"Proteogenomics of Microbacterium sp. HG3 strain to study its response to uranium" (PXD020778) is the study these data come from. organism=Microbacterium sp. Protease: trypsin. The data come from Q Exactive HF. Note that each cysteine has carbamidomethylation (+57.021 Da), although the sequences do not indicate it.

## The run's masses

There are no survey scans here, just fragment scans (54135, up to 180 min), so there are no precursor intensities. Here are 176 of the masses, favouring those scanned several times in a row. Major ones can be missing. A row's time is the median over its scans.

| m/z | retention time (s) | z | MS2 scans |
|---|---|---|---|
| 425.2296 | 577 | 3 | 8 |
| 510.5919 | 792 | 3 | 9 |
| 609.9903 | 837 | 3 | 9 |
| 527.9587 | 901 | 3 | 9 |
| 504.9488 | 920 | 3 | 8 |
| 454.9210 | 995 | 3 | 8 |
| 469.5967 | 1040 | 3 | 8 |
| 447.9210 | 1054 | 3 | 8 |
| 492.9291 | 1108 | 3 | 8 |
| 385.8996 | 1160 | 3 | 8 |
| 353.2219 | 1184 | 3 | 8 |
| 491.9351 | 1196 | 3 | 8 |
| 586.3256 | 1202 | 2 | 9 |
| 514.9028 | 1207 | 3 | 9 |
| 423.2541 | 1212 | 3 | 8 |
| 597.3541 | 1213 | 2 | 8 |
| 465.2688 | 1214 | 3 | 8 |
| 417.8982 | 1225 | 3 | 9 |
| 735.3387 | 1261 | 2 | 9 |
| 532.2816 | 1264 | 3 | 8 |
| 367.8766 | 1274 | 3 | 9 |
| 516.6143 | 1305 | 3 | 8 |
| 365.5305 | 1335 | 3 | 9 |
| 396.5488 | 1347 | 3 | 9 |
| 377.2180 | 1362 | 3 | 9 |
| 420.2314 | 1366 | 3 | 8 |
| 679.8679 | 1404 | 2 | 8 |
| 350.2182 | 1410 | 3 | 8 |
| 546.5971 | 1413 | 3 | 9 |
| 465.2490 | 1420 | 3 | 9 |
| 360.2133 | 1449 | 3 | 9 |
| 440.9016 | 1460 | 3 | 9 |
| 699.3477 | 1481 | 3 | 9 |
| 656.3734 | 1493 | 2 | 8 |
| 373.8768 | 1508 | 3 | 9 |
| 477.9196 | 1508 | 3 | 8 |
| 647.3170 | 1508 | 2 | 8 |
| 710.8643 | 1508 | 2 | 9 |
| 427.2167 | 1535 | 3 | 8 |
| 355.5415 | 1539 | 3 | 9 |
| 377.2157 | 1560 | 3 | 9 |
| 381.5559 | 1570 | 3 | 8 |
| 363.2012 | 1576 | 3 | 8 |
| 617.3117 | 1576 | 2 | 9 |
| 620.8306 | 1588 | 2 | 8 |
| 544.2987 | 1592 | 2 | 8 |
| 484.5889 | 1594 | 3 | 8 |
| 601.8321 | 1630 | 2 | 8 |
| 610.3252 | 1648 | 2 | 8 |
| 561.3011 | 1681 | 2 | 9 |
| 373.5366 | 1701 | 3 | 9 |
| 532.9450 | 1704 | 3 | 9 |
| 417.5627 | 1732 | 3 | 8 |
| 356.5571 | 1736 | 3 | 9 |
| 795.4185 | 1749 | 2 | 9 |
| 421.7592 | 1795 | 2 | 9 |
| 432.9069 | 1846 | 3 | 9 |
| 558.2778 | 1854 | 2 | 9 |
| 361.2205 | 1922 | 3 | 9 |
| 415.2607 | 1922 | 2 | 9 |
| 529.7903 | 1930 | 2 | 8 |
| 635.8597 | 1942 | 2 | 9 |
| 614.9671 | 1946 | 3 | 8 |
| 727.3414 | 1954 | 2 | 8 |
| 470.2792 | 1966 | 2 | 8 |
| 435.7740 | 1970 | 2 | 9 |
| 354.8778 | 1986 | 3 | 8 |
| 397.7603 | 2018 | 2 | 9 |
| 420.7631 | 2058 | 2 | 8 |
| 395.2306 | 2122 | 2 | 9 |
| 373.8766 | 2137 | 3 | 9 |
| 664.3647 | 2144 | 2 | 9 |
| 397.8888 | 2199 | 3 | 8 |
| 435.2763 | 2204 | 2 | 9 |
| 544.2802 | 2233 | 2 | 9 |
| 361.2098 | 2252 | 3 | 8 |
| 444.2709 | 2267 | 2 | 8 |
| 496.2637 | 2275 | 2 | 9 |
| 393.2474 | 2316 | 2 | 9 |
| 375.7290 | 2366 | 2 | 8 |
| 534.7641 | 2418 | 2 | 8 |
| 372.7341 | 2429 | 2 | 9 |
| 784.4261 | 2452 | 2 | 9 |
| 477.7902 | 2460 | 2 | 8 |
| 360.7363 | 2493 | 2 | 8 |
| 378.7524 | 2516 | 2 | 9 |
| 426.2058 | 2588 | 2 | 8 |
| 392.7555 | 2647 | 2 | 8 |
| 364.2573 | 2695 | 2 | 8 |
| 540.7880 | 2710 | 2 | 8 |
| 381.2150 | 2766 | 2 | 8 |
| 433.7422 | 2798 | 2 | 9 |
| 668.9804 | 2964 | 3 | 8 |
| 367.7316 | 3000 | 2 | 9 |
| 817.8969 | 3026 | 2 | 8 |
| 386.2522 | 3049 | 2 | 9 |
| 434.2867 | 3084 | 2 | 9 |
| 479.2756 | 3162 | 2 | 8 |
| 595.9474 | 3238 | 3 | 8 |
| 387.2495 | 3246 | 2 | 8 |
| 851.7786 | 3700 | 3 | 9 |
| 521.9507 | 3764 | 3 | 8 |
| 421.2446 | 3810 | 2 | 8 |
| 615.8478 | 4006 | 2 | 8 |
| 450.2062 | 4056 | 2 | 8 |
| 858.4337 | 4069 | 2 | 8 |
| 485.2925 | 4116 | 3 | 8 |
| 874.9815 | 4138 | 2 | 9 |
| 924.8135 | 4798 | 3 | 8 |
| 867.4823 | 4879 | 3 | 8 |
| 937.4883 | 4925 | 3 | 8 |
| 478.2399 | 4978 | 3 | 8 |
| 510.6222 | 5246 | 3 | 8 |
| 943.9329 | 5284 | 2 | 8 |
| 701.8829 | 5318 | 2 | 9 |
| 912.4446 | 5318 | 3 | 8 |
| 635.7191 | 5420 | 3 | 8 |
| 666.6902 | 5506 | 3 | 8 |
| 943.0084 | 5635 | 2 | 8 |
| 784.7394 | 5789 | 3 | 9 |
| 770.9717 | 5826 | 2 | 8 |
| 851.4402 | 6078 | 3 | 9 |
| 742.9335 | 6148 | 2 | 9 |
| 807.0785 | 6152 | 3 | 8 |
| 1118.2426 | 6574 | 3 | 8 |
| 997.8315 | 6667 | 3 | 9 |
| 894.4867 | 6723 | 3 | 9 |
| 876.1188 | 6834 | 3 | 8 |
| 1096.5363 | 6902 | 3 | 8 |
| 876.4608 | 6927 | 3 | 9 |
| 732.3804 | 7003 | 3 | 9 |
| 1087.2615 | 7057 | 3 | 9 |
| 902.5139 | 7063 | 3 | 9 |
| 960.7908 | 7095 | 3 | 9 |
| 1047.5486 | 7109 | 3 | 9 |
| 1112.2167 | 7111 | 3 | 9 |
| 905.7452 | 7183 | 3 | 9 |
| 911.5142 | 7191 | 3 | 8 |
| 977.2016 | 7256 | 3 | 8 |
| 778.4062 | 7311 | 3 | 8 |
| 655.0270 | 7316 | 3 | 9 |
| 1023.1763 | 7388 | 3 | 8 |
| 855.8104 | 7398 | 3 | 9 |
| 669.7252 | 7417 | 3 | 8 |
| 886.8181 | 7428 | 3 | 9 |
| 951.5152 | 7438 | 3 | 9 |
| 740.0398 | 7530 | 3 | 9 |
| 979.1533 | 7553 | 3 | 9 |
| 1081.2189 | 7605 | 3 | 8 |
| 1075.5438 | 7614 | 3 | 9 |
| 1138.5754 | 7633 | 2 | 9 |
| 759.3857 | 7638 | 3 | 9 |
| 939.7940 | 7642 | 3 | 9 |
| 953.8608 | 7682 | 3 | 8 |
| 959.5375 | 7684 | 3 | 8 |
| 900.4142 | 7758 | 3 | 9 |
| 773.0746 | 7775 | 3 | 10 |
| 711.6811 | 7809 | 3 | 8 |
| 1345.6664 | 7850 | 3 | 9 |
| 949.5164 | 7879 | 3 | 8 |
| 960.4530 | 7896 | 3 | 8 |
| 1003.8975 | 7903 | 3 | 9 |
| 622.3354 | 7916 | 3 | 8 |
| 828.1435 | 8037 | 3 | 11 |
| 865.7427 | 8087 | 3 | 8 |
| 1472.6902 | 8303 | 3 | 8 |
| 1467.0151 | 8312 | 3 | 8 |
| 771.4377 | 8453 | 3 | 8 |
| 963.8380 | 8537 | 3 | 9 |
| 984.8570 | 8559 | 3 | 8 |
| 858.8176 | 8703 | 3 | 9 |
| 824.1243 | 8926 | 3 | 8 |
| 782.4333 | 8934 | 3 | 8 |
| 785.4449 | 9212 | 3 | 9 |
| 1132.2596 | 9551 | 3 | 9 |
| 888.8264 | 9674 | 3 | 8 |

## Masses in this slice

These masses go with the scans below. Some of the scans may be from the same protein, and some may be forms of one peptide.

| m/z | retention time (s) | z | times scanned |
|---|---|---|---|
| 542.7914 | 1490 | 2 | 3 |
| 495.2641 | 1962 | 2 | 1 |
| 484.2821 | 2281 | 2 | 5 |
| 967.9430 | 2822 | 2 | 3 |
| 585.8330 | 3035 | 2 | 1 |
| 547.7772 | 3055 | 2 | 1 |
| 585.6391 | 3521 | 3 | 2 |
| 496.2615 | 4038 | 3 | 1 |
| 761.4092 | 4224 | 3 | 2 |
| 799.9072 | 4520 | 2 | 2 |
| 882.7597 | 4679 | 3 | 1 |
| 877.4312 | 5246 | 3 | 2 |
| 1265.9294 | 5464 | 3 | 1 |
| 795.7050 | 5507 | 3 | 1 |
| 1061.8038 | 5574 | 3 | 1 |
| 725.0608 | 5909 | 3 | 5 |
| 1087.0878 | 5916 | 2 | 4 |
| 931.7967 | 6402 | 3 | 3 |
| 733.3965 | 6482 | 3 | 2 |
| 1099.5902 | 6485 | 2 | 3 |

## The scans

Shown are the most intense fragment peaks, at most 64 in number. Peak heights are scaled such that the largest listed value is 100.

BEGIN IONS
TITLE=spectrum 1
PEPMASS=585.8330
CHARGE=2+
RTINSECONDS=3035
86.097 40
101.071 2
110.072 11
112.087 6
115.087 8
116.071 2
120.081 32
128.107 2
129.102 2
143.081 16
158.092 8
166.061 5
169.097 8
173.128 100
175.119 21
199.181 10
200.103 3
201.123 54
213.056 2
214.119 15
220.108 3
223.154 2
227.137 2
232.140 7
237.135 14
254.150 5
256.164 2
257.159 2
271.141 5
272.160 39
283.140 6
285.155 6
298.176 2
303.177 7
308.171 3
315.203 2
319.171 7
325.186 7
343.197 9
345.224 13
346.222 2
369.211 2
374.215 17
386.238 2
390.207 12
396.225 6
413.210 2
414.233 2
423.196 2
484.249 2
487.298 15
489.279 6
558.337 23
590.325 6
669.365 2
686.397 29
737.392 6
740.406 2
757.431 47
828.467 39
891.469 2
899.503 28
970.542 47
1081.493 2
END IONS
Interpreted peaks: {"a2+": 173.128, "b2+": 201.123, "y8+": 757.431, "y11+": 970.542, "L/I immonium": 86.097, "y9+": 828.467, "b3+": 272.160, "y7+": 686.397, "y10+": 899.503, "y6+": 558.337, "y1+": 175.119, "y4+": 374.215, "internal AA": 143.081, "y5+": 487.298, "internal AAA": 214.119, "b4+": 343.197, "internal AA-CO": 115.087, "y1-NH3+": 158.092, "y2+": 232.140, "y3+": 303.177, "b4-H2O+": 325.186, "b5-H2O+": 396.225, "R-NH3 immonium": 112.087, "internal AAAA": 285.155, "b3-H2O+": 254.150, "internal AAQ": 271.141, "internal AQ": 200.103, "y7-NH3+": 669.365, "a4+": 315.203, "Q immonium": 101.071, "a5+": 386.238, "b5+": 414.233, "internal IAA": 256.164, "y8-NH3+": 740.406}
Call: SIAAAAQAIAAGR
Chance of being right: 99%

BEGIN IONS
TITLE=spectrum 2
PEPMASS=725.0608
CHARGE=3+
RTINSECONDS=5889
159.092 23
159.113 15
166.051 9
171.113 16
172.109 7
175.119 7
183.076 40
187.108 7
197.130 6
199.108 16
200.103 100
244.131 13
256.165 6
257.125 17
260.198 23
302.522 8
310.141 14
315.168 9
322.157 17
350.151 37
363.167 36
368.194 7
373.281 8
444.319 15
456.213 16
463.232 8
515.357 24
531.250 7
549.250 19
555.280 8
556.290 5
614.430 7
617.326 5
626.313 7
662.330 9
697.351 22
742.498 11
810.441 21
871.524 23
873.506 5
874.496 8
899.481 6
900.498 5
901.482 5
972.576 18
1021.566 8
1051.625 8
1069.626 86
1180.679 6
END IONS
Interpreted peaks: {"b2+": 200.103, "y10+": 1069.626, "b2-NH3+": 183.076, "internal YW": 350.151, "b3+": 363.167, "y5+": 515.357, "y8+": 871.524, "W immonium": 159.092, "y2+": 260.198, "b4+": 549.250, "y9+": 972.576, "internal GAQ": 257.125, "internal YW-CO": 322.157, "internal PT": 199.108, "internal QPTE": 456.213, "internal VA": 171.113, "y4+": 444.319, "internal SV-CO": 159.113, "internal SVG": 244.131, "b5+": 662.330, "internal SVGA": 315.168, "internal YWL": 463.232, "y10-H2O+": 1051.625, "internal PTEQV": 555.280, "y3+": 373.281, "y6+": 614.430, "internal SV": 187.108, "a2+": 172.109, "internal PTEQVA": 626.313, "internal AAI": 256.165}
Call: AQYWLSVGAQPTEQVAAILK
Chance of being right: 99%
Protein: Small ribosomal subunit protein bS16 (rpsP, A0A147EV91, Microbacterium testaceum)

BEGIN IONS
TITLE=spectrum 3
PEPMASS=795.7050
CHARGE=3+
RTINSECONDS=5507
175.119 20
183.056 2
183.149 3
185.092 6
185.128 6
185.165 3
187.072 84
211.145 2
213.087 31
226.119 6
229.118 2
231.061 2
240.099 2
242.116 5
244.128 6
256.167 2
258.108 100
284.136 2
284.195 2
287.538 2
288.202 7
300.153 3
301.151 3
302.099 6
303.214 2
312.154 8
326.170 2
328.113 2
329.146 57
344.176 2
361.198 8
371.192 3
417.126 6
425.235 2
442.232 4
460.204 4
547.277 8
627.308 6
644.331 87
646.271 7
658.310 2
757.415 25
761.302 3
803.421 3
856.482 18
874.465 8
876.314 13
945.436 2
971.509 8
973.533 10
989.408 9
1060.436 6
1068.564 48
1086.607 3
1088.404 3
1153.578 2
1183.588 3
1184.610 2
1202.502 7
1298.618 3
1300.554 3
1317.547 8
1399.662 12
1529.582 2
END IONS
Interpreted peaks: {"b3+": 258.108, "y4+": 644.331, "b2+": 187.072, "b4+": 329.146, "y8+": 1068.564, "internal DP": 213.087, "y5+": 757.415, "y1+": 175.119, "y6+": 856.482, "y11+": 1399.662, "b13+": 1317.547, "y7+": 971.509, "y2+": 361.198, "internal PDV": 312.154, "y3+": 547.277, "internal DP-CO": 185.092, "internal AI": 185.128, "internal DDAD": 417.126, "y4-NH3+": 627.308, "internal DK": 244.128, "internal DDA": 302.099, "b5+": 442.232, "internal DKTD": 460.204, "y10+": 1298.618, "internal AAID": 371.192, "y9+": 1183.588, "internal AID": 300.153, "internal LP-CO": 183.149, "a4+": 301.151, "internal DDP": 328.113, "internal DD": 231.061, "internal ID": 229.118, "internal AAI": 256.167, "b3-H2O+": 240.099, "internal LP": 211.145}
Call: DAAAIDDADKTDDPDVLPWWR
Chance of being right: 99%

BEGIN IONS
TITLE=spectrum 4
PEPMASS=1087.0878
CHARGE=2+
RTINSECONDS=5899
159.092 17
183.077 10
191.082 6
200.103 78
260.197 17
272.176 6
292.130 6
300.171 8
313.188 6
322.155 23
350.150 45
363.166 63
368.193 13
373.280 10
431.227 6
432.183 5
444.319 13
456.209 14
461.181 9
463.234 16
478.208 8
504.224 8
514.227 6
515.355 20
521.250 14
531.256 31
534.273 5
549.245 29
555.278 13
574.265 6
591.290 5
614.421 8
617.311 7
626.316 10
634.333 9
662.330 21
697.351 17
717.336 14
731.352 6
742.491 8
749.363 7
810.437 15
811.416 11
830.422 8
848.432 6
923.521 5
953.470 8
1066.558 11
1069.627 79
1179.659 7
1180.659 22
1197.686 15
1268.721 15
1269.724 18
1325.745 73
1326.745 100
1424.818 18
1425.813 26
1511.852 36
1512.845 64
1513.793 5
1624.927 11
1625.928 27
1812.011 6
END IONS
Same neutral mass as scan 2, at another charge and at about the same time. The peaks in common include that scan's b4+, b5+, y2+, y3+, y4+, y5+, y6+ and y10+.
Interpreted peaks: {"y13+ iso1": 1326.745, "y10+": 1069.627, "b2+": 200.103, "y13+": 1325.745, "y15+ iso1": 1512.845, "b3+": 363.166, "internal YW": 350.150, "y15+": 1511.852, "b4+": 549.245, "y14+ iso1": 1425.813, "internal YW-CO": 322.155, "y11-NH3+": 1180.659, "b5+": 662.330, "y5+": 515.355, "y14+": 1424.818, "y12+ iso1": 1269.724, "y2+": 260.197, "W immonium": 159.092, "internal YWL": 463.234, "y12+": 1268.721, "y11+": 1197.686, "internal QPTE": 456.209, "a4+": 521.250, "internal PTEQV": 555.278, "y4+": 444.319, "y16+": 1624.927, "y3+": 373.280, "b2-NH3+": 183.077, "internal PTEQVA": 626.316, "a5+": 634.333, "b7-H2O+": 830.422, "internal QYW": 478.208, "y6+": 614.421, "internal WL": 300.171, "b6+": 749.363, "internal WL-CO": 272.176, "b7+": 848.432, "b6-H2O+": 731.352, "internal QY": 292.130, "internal QYWL": 591.290}
Call: AQYWLSVGAQPTEQVAAILK
Chance of being right: 99%
Protein: Small ribosomal subunit protein bS16 (rpsP, A0A147EV91, Microbacterium testaceum)

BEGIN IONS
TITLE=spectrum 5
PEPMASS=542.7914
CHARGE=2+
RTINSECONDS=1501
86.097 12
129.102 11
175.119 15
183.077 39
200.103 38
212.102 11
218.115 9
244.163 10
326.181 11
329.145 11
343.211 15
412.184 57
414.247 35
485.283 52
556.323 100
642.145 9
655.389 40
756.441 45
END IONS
Interpreted peaks: {"y6+": 556.323, "b4-H2O+": 412.184, "y5+": 485.283, "y8+": 756.441, "y7+": 655.389, "b2-H2O+": 183.077, "internal AQ": 200.103, "y4+": 414.247, "y1+": 175.119, "y3+": 343.211, "b3+": 329.145, "y3-NH3+": 326.181}
Call: (ac)-SAQTVAAAPAR
Chance of being right: 99%

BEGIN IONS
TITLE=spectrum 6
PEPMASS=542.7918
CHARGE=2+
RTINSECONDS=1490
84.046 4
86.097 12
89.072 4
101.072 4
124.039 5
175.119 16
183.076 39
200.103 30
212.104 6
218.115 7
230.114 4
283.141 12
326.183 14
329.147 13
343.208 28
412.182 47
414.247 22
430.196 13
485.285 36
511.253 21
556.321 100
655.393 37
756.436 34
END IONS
The same precursor as scan 5 and at about the same time. Recurring here: that scan's b3+, y1+, y3+, y4+, y5+, y6+, y7+ and y8+.
Interpreted peaks: {"y6+": 556.321, "b4-H2O+": 412.182, "b2-H2O+": 183.076, "y7+": 655.393, "y5+": 485.285, "y8+": 756.436, "internal AQ": 200.103, "y3+": 343.208, "y4+": 414.247, "b5-H2O+": 511.253, "y1+": 175.119, "y3-NH3+": 326.183, "b3+": 329.147, "b4+": 430.196, "internal QT-H2O": 212.104, "internal QT": 230.114, "Q-NH3 immonium": 84.046, "Q immonium": 101.072}
Call: (ac)-SAQTVAAAPAR
Chance of being right: 99%

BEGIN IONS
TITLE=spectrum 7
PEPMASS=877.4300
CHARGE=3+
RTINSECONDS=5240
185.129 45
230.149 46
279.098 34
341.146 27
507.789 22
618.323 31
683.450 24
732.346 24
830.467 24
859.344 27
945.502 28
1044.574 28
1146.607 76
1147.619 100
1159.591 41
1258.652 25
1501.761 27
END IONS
Interpreted peaks: {"b2+": 185.129, "y10+": 1159.591, "y5+": 618.323, "y8+": 945.502, "y9+": 1044.574, "internal PQD": 341.146, "y13+": 1501.761, "y11+": 1258.652, "y7+": 830.467}
Call: ALTGTPQDVDMGWVDVDLVEGKER
Chance of being right: 90%

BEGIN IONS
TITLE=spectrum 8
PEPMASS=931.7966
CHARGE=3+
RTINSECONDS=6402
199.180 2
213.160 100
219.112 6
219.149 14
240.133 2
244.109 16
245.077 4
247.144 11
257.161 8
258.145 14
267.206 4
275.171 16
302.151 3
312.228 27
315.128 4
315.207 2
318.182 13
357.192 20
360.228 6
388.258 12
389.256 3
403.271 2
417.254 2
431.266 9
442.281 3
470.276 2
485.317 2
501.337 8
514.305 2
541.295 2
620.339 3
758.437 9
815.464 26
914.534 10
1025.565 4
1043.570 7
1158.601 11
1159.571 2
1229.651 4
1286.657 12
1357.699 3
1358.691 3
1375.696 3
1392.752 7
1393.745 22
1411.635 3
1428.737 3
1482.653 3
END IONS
Interpreted peaks: none made
Call: none found

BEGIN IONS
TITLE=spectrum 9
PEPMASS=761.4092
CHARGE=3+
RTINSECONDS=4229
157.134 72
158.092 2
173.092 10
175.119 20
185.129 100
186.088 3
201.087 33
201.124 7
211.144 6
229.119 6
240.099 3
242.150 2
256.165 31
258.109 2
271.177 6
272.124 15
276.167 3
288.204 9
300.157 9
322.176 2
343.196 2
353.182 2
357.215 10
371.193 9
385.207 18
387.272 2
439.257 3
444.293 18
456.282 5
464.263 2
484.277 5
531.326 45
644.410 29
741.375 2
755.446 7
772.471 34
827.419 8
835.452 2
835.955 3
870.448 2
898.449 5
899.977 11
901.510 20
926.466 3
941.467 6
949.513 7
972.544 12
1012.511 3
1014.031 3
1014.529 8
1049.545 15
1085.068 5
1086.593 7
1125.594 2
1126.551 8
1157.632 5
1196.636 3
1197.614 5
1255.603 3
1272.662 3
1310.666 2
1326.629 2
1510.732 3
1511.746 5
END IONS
Interpreted peaks: {"b2+": 185.129, "a2+": 157.134, "y5+": 531.326, "y7+": 772.471, "internal AE": 201.087, "b3+": 256.165, "y6+": 644.410, "y1+": 175.119, "y8+": 901.510, "y4+": 444.293, "b4+": 385.207, "internal AAE": 272.124, "y19++": 1049.545, "y9+": 972.544, "y16++": 899.977, "a4+": 357.215, "internal AE-CO": 173.092, "internal EQL": 371.193, "internal AEV": 300.157, "y2+": 288.204, "internal LS": 201.124, "y17++": 949.513, "y7-NH3+": 755.446, "y10+": 1086.593, "internal EV": 229.119, "y2-NH3+": 271.177, "y20++": 1085.068, "b5+": 484.277, "a5+": 456.282, "y11+": 1157.632, "y12+": 1272.662, "b11+": 1196.636, "internal EQ-H2O": 240.099, "y18++": 1014.031, "y15++ iso1": 835.955, "internal AN": 186.088, "y1-NH3+": 158.092, "y3+": 387.272, "internal QL": 242.150, "b7+": 741.375, "internal EQ": 258.109, "b10+": 1125.594, "internal EQL-H2O": 353.182, "y15++": 835.452, "b12+": 1310.666}
Call: LAAEVEQLRDANAEQLSGVLR
Chance of being right: 99%

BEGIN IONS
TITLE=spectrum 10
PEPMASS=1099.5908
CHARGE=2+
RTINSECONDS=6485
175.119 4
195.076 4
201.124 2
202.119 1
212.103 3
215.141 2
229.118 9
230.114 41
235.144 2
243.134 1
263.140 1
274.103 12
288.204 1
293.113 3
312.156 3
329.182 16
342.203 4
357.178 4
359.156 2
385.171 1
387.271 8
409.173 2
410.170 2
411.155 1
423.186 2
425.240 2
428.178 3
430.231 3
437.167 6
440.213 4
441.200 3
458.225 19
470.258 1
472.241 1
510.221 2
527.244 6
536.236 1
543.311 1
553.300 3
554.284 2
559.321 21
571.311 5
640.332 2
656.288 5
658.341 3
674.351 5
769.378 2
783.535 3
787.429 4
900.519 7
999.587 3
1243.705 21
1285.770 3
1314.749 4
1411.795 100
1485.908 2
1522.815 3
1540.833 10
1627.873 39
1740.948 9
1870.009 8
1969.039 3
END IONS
Interpreted peaks: {"y13+": 1411.795, "b2+": 230.114, "y15+": 1627.873, "y11+": 1243.705, "y5+": 559.321, "b4+": 458.225, "b3+": 329.182, "y14+": 1540.833, "y16+": 1740.948, "internal VE": 229.118, "y3+": 387.271, "y17+": 1870.009, "y8+": 900.519, "y6+": 674.351, "b5+": 571.311, "y12+": 1314.749, "b4-H2O+": 440.213, "internal VEI": 342.203, "y1+": 175.119, "internal QVE": 357.178, "y7+": 787.429, "y18+": 1969.039, "b4-NH3+": 441.200, "b6+": 658.341, "b5-H2O+": 553.300, "a4+": 430.231, "b3-NH3+": 312.156, "b2-H2O+": 212.103, "y14-H2O+": 1522.815, "y9+": 999.587, "b7-H2O+": 769.378, "internal IS": 201.124, "b6-H2O+": 640.332, "b5-NH3+": 554.284, "internal EI-CO": 215.141, "internal EI": 243.134, "y2+": 288.204, "internal QVEI": 470.258, "a5+": 543.311, "internal SEPA": 385.171, "a2+": 202.119}
Call: TQVEISEPAPFVLIDGDVLR
Chance of being right: 75%
Runners-up: TQVELSEPAPFVLIDGDVLR, 25%
The I/L forms fit the peaks equally well.
Protein: Glycosyl transferase (F6W70_07770, A0AAD4A058, Microbacterium maritypicum)

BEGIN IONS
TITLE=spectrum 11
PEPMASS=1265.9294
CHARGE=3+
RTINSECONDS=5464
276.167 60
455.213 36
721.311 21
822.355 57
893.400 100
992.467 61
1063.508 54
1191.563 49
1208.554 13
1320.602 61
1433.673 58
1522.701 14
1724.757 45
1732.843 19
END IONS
Interpreted peaks: {"y8+": 893.400, "y9+": 992.467, "y12+": 1320.602, "y2+": 276.167, "y13+": 1433.673, "y7+": 822.355, "y10+": 1063.508, "y11+": 1191.563, "b16+": 1724.757, "internal DPEI": 455.213, "y6+": 721.311, "y16+": 1732.843, "b14+": 1522.701, "b11+": 1208.554}
Call: SHLHTDGFQNASQVSDPEIDALLEQAVATSDQDTR
Chance of being right: 90%

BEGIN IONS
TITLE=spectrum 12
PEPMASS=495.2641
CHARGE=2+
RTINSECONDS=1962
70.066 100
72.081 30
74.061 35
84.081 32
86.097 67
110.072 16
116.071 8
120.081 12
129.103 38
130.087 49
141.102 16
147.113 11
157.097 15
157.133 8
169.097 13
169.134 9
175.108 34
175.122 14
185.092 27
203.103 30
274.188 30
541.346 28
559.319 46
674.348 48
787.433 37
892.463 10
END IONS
Interpreted peaks: {"L/I immonium": 86.097, "y6+": 674.348, "y5+": 559.319, "internal GV-CO": 129.103, "y7+": 787.433, "a1+": 74.061, "a2+": 175.108, "V immonium": 72.081, "b2+": 203.103, "y2+": 274.188, "b2-H2O+": 185.092, "internal GV": 157.097, "y1+": 175.122}
Call: TTLDGVEVR
Chance of being right: 90%
Protein: Phenylacetate-CoA oxygenase/reductase subunit PaaK (paaK, A0AAD3ZY30, Microbacterium maritypicum)

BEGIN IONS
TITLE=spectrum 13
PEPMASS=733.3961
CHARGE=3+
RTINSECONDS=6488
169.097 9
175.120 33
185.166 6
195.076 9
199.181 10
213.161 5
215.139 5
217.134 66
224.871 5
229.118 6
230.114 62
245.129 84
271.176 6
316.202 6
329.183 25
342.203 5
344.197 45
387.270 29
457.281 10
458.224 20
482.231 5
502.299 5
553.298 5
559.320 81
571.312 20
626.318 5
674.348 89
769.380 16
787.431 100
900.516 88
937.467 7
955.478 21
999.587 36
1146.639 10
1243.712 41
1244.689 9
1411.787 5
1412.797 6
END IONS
Interpreted peaks: {"y7+": 787.431, "y6+": 674.348, "y8+": 900.516, "internal PF": 245.129, "y5+": 559.320, "internal PF-CO": 217.134, "b2+": 230.114, "internal PFV": 344.197, "y11+": 1243.712, "y9+": 999.587, "y1+": 175.120, "y3+": 387.270, "b3+": 329.183, "b9+": 955.478, "b5+": 571.312, "b4+": 458.224, "b7-H2O+": 769.380, "y10+": 1146.639, "internal PFVL": 457.281, "internal PA": 169.097, "b9-H2O+": 937.467, "y2-NH3+": 271.176, "internal VE": 229.118, "internal VL-CO": 185.166, "y13+ iso1": 1412.797, "y4+": 502.299, "b5-H2O+": 553.298, "y13+": 1411.787, "internal VL": 213.161, "internal VEI": 342.203}
Call: TQVEISEPAPFVLIDGDVLR
Chance of being right: 75%
Runners-up: TQVELSEPAPFVLIDGDVLR, 25%
The I/L forms fit the peaks equally well.
Protein: Glycosyl transferase (F6W70_07770, A0AAD4A058, Microbacterium maritypicum)

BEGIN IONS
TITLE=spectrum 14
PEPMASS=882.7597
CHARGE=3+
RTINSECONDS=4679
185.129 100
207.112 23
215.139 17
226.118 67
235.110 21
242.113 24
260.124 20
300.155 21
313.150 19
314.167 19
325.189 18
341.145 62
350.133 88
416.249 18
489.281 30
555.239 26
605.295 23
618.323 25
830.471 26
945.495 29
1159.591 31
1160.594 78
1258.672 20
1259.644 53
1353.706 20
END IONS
Relative to scan 7, this peptide measures about 15.99 Da heavier. Recurring here: that scan's b2+, y5+, y7+, y8+, y10+ and y11+.
Interpreted peaks: {"b2+": 185.129, "internal PQD": 341.145, "y10+": 1159.591, "y4+": 489.281, "y8+": 945.495, "y7+": 830.471, "y5+": 618.323, "internal TGT-H2O": 242.113, "y11+": 1258.672, "internal TGT": 260.124, "b4-H2O+": 325.189}
Call: ALTGTPQDVDM(ox)GWVDVDLVEGKER
Chance of being right: 90%

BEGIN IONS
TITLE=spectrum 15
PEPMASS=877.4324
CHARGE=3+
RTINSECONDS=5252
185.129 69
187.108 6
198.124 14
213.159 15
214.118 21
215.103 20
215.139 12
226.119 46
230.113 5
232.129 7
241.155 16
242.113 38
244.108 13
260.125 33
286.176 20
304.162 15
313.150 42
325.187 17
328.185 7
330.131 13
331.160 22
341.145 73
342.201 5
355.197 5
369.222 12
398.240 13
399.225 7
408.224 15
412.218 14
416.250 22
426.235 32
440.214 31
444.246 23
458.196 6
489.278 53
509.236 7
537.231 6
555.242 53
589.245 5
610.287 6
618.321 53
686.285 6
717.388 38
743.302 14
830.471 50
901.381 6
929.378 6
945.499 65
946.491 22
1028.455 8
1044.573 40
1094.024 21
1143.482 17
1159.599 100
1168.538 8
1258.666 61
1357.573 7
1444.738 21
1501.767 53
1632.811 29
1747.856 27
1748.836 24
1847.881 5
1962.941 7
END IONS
The same precursor as scan 7 and at about the same time. Shared peaks include scan 7's b2+, y5+, y7+, y8+, y9+, y10+, y11+ and y13+.
Interpreted peaks: {"y10+": 1159.599, "internal PQD": 341.145, "b2+": 185.129, "y8+": 945.499, "y11+": 1258.666, "y4+": 489.278, "y5+": 618.321, "y13+": 1501.767, "internal PQDVD": 555.242, "y7+": 830.471, "internal PQ": 226.119, "y9+": 1044.573, "y6+": 717.388, "internal TGT-H2O": 242.113, "internal TGT": 260.125, "b5-H2O+": 426.235, "internal PQDV": 440.214, "y14+": 1632.811, "b5+": 444.246, "a5+": 416.250, "y12+": 1444.738, "y19++": 1094.024, "internal DV": 215.103, "b3+": 286.176, "b4-H2O+": 325.187, "y2+": 304.162, "internal LV": 213.159, "internal PQ-CO": 198.124, "internal GW": 244.108, "internal DVD": 330.131, "internal LT": 215.139, "b12-H2O+": 1168.538, "internal VDL": 328.185, "internal LVEG": 399.225, "internal DV-CO": 187.108, "internal PQDVDM": 686.285, "internal LVE": 342.201}
Call: ALTGTPQDVDMGWVDVDLVEGKER
Chance of being right: 99%

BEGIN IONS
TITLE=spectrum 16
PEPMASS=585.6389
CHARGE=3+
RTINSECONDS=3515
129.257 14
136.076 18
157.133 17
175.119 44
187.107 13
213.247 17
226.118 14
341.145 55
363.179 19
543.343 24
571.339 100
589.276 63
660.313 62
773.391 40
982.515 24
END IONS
Interpreted peaks: {"b5+": 571.339, "y5+": 589.276, "y6+": 660.313, "internal PQD": 341.145, "y1+": 175.119, "y7+": 773.391, "b9+": 982.515, "a5+": 543.343, "y3+": 363.179, "internal PQ": 226.118}
Call: RMGLLPQDAIAPEGMR
Chance of being right: 90%
Protein: ABC transporter ATP-binding protein (PWF71_01600, A0AAJ6AQL0, Microbacterium maritypicum)

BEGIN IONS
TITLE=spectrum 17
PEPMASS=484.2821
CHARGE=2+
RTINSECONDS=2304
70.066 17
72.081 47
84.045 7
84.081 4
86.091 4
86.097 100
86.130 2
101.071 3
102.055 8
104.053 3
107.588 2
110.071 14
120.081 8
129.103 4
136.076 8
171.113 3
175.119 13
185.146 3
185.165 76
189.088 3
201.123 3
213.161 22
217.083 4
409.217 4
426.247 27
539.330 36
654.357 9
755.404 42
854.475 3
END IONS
Interpreted peaks: {"L/I immonium": 86.097, "a2+": 185.165, "V immonium": 72.081, "y7+": 755.404, "y5+": 539.330, "y4+": 426.247, "b2+": 213.161, "P immonium": 70.066, "y1+": 175.119, "y6+": 654.357, "internal TD": 217.083, "y4-NH3+": 409.217, "internal TD-CO": 189.088, "y8+": 854.475, "internal VT": 201.123}
Call: LVTDLPGPR
Chance of being right: 99%

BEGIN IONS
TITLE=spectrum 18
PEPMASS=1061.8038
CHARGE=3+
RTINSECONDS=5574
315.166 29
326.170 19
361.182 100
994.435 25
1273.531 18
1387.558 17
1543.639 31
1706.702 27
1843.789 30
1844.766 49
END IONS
Interpreted peaks: {"y3+": 361.182, "y13+": 1543.639, "b3+": 315.166, "y14+": 1706.702, "y8+": 994.435, "internal PLD": 326.170, "y11+": 1387.558}
Call: NSLDDAGAPLDATVHYGVDYDNAFWDGER
Chance of being right: 90%
Protein: Neutral metalloproteinase (PWF71_01640, A0AAJ5VBV7, Microbacterium maritypicum)

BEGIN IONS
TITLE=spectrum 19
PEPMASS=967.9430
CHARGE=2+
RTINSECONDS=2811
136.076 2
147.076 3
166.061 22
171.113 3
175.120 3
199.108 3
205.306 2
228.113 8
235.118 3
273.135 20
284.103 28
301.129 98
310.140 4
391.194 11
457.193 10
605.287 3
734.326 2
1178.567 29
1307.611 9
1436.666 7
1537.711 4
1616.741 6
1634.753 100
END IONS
Interpreted peaks: {"y14+": 1634.753, "b2+": 301.129, "y10+": 1178.567, "a2+": 273.135, "y3+": 391.194, "internal PTEE": 457.193, "y11+": 1307.611, "y12+": 1436.666, "y14-H2O+": 1616.741, "y13+": 1537.711, "internal PT": 199.108, "y5+": 605.287, "internal PT-CO": 171.113, "y1+": 175.120, "internal HP": 235.118, "Y immonium": 136.076, "y6+": 734.326}
Call: YHPTEEPSFIEVDSER
Chance of being right: 99%
Protein: Small ribosomal subunit protein bS16 (rpsP, A0A147EV91, Microbacterium testaceum)

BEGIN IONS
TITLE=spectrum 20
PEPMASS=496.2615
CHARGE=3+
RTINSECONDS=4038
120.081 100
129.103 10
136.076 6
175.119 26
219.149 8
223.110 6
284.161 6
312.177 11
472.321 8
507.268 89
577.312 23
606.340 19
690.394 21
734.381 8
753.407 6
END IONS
Interpreted peaks: {"F immonium": 120.081, "y4+": 507.268, "y1+": 175.119, "y5+": 606.340, "b6+": 734.381, "y6+": 753.407}
Call: TKFVEEFVGQFR
Chance of being right: 90%

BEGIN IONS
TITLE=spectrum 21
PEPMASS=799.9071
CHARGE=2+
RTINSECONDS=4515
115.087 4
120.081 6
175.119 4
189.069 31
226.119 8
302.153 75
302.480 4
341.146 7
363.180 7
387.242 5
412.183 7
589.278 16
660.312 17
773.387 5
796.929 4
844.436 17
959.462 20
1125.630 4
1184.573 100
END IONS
Compared with scan 16, the neutral mass is about 156.10 Da lighter. Recurring here: scan 16's y1+, y3+, y5+ and y6+.
Interpreted peaks: {"y11+": 1184.573, "b3+": 302.153, "b2+": 189.069, "y9+": 959.462, "y8+": 844.436, "y6+": 660.312, "y5+": 589.278, "internal PQ": 226.119, "internal PQD": 341.146, "y3+": 363.180, "internal PQDA": 412.183, "y1+": 175.119}
Call: MGLLPQDAIAPEGMR
Chance of being right: 99%
Protein: ABC transporter ATP-binding protein (PWF71_01600, A0AAJ6AQL0, Microbacterium maritypicum)

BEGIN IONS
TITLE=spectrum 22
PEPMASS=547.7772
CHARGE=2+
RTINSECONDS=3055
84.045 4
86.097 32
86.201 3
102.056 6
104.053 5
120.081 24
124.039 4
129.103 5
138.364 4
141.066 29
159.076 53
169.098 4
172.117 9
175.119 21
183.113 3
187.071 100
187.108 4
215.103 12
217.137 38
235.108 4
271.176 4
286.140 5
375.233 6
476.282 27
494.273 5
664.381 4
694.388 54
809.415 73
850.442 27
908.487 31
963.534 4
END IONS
Interpreted peaks: {"b2+": 187.071, "y7+": 809.415, "y6+": 694.388, "a2+": 159.076, "L/I immonium": 86.097, "y8+": 908.487, "y4+": 476.282, "F immonium": 120.081, "y1+": 175.119, "internal VD": 215.103, "E immonium": 102.056, "y3+": 375.233, "b3+": 286.140, "E-H2O immonium": 84.045, "internal VD-CO": 187.108, "y2-NH3+": 271.176}
Call: GEVDFATSLR
Chance of being right: 99%
Protein: Phosphoserine phosphatase SerB (serB, A0ACD4BA40, Microbacterium maritypicum)

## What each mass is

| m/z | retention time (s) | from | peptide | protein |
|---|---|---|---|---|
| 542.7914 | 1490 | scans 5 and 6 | (ac)-SAQTVAAAPAR | - |
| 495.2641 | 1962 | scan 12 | TTLDGVEVR | paaK |
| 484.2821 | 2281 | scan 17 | LVTDLPGPR | - |
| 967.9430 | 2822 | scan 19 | YHPTEEPSFIEVDSER | rpsP |
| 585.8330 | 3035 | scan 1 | SIAAAAQAIAAGR | - |
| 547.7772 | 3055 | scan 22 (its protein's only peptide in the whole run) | GEVDFATSLR | serB (rests on one peptide) |
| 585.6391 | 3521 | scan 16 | RMGLLPQDAIAPEGMR | ABC transporter ATP-binding protein (A0AAJ6AQL0) |
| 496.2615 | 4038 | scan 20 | TKFVEEFVGQFR | - |
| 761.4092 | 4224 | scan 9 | LAAEVEQLRDANAEQLSGVLR | - |
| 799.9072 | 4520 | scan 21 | MGLLPQDAIAPEGMR | ABC transporter ATP-binding protein (A0AAJ6AQL0) |
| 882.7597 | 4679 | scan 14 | ALTGTPQDVDM(ox)GWVDVDLVEGKER | - |
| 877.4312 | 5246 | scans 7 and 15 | ALTGTPQDVDMGWVDVDLVEGKER | - |
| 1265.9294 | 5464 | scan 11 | SHLHTDGFQNASQVSDPEIDALLEQAVATSDQDTR | - |
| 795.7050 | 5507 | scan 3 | DAAAIDDADKTDDPDVLPWWR | - |
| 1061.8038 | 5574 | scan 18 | NSLDDAGAPLDATVHYGVDYDNAFWDGER | Neutral metalloproteinase (A0AAJ5VBV7) |
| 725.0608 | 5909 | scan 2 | AQYWLSVGAQPTEQVAAILK | rpsP |
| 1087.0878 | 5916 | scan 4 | AQYWLSVGAQPTEQVAAILK | rpsP |
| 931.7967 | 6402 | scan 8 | unassigned | - |
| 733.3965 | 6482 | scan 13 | TQVEISEPAPFVLIDGDVLR (I or L uncertain) | Glycosyl transferase (A0AAD4A058) |
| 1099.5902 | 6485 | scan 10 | TQVEISEPAPFVLIDGDVLR (I or L uncertain) | Glycosyl transferase (A0AAD4A058) |

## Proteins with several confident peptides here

- Scans 2, 4 and 19: 2 peptides of Small ribosomal subunit protein bS16 (rpsP, A0A147EV91, Microbacterium testaceum). These scans cover residues 40-75 of its 138 residues.
- Scans 16 and 21: 2 peptides of ABC transporter ATP-binding protein (PWF71_01600, A0AAJ6AQL0, Microbacterium maritypicum). These scans cover residues 82-97 of its 260 residues.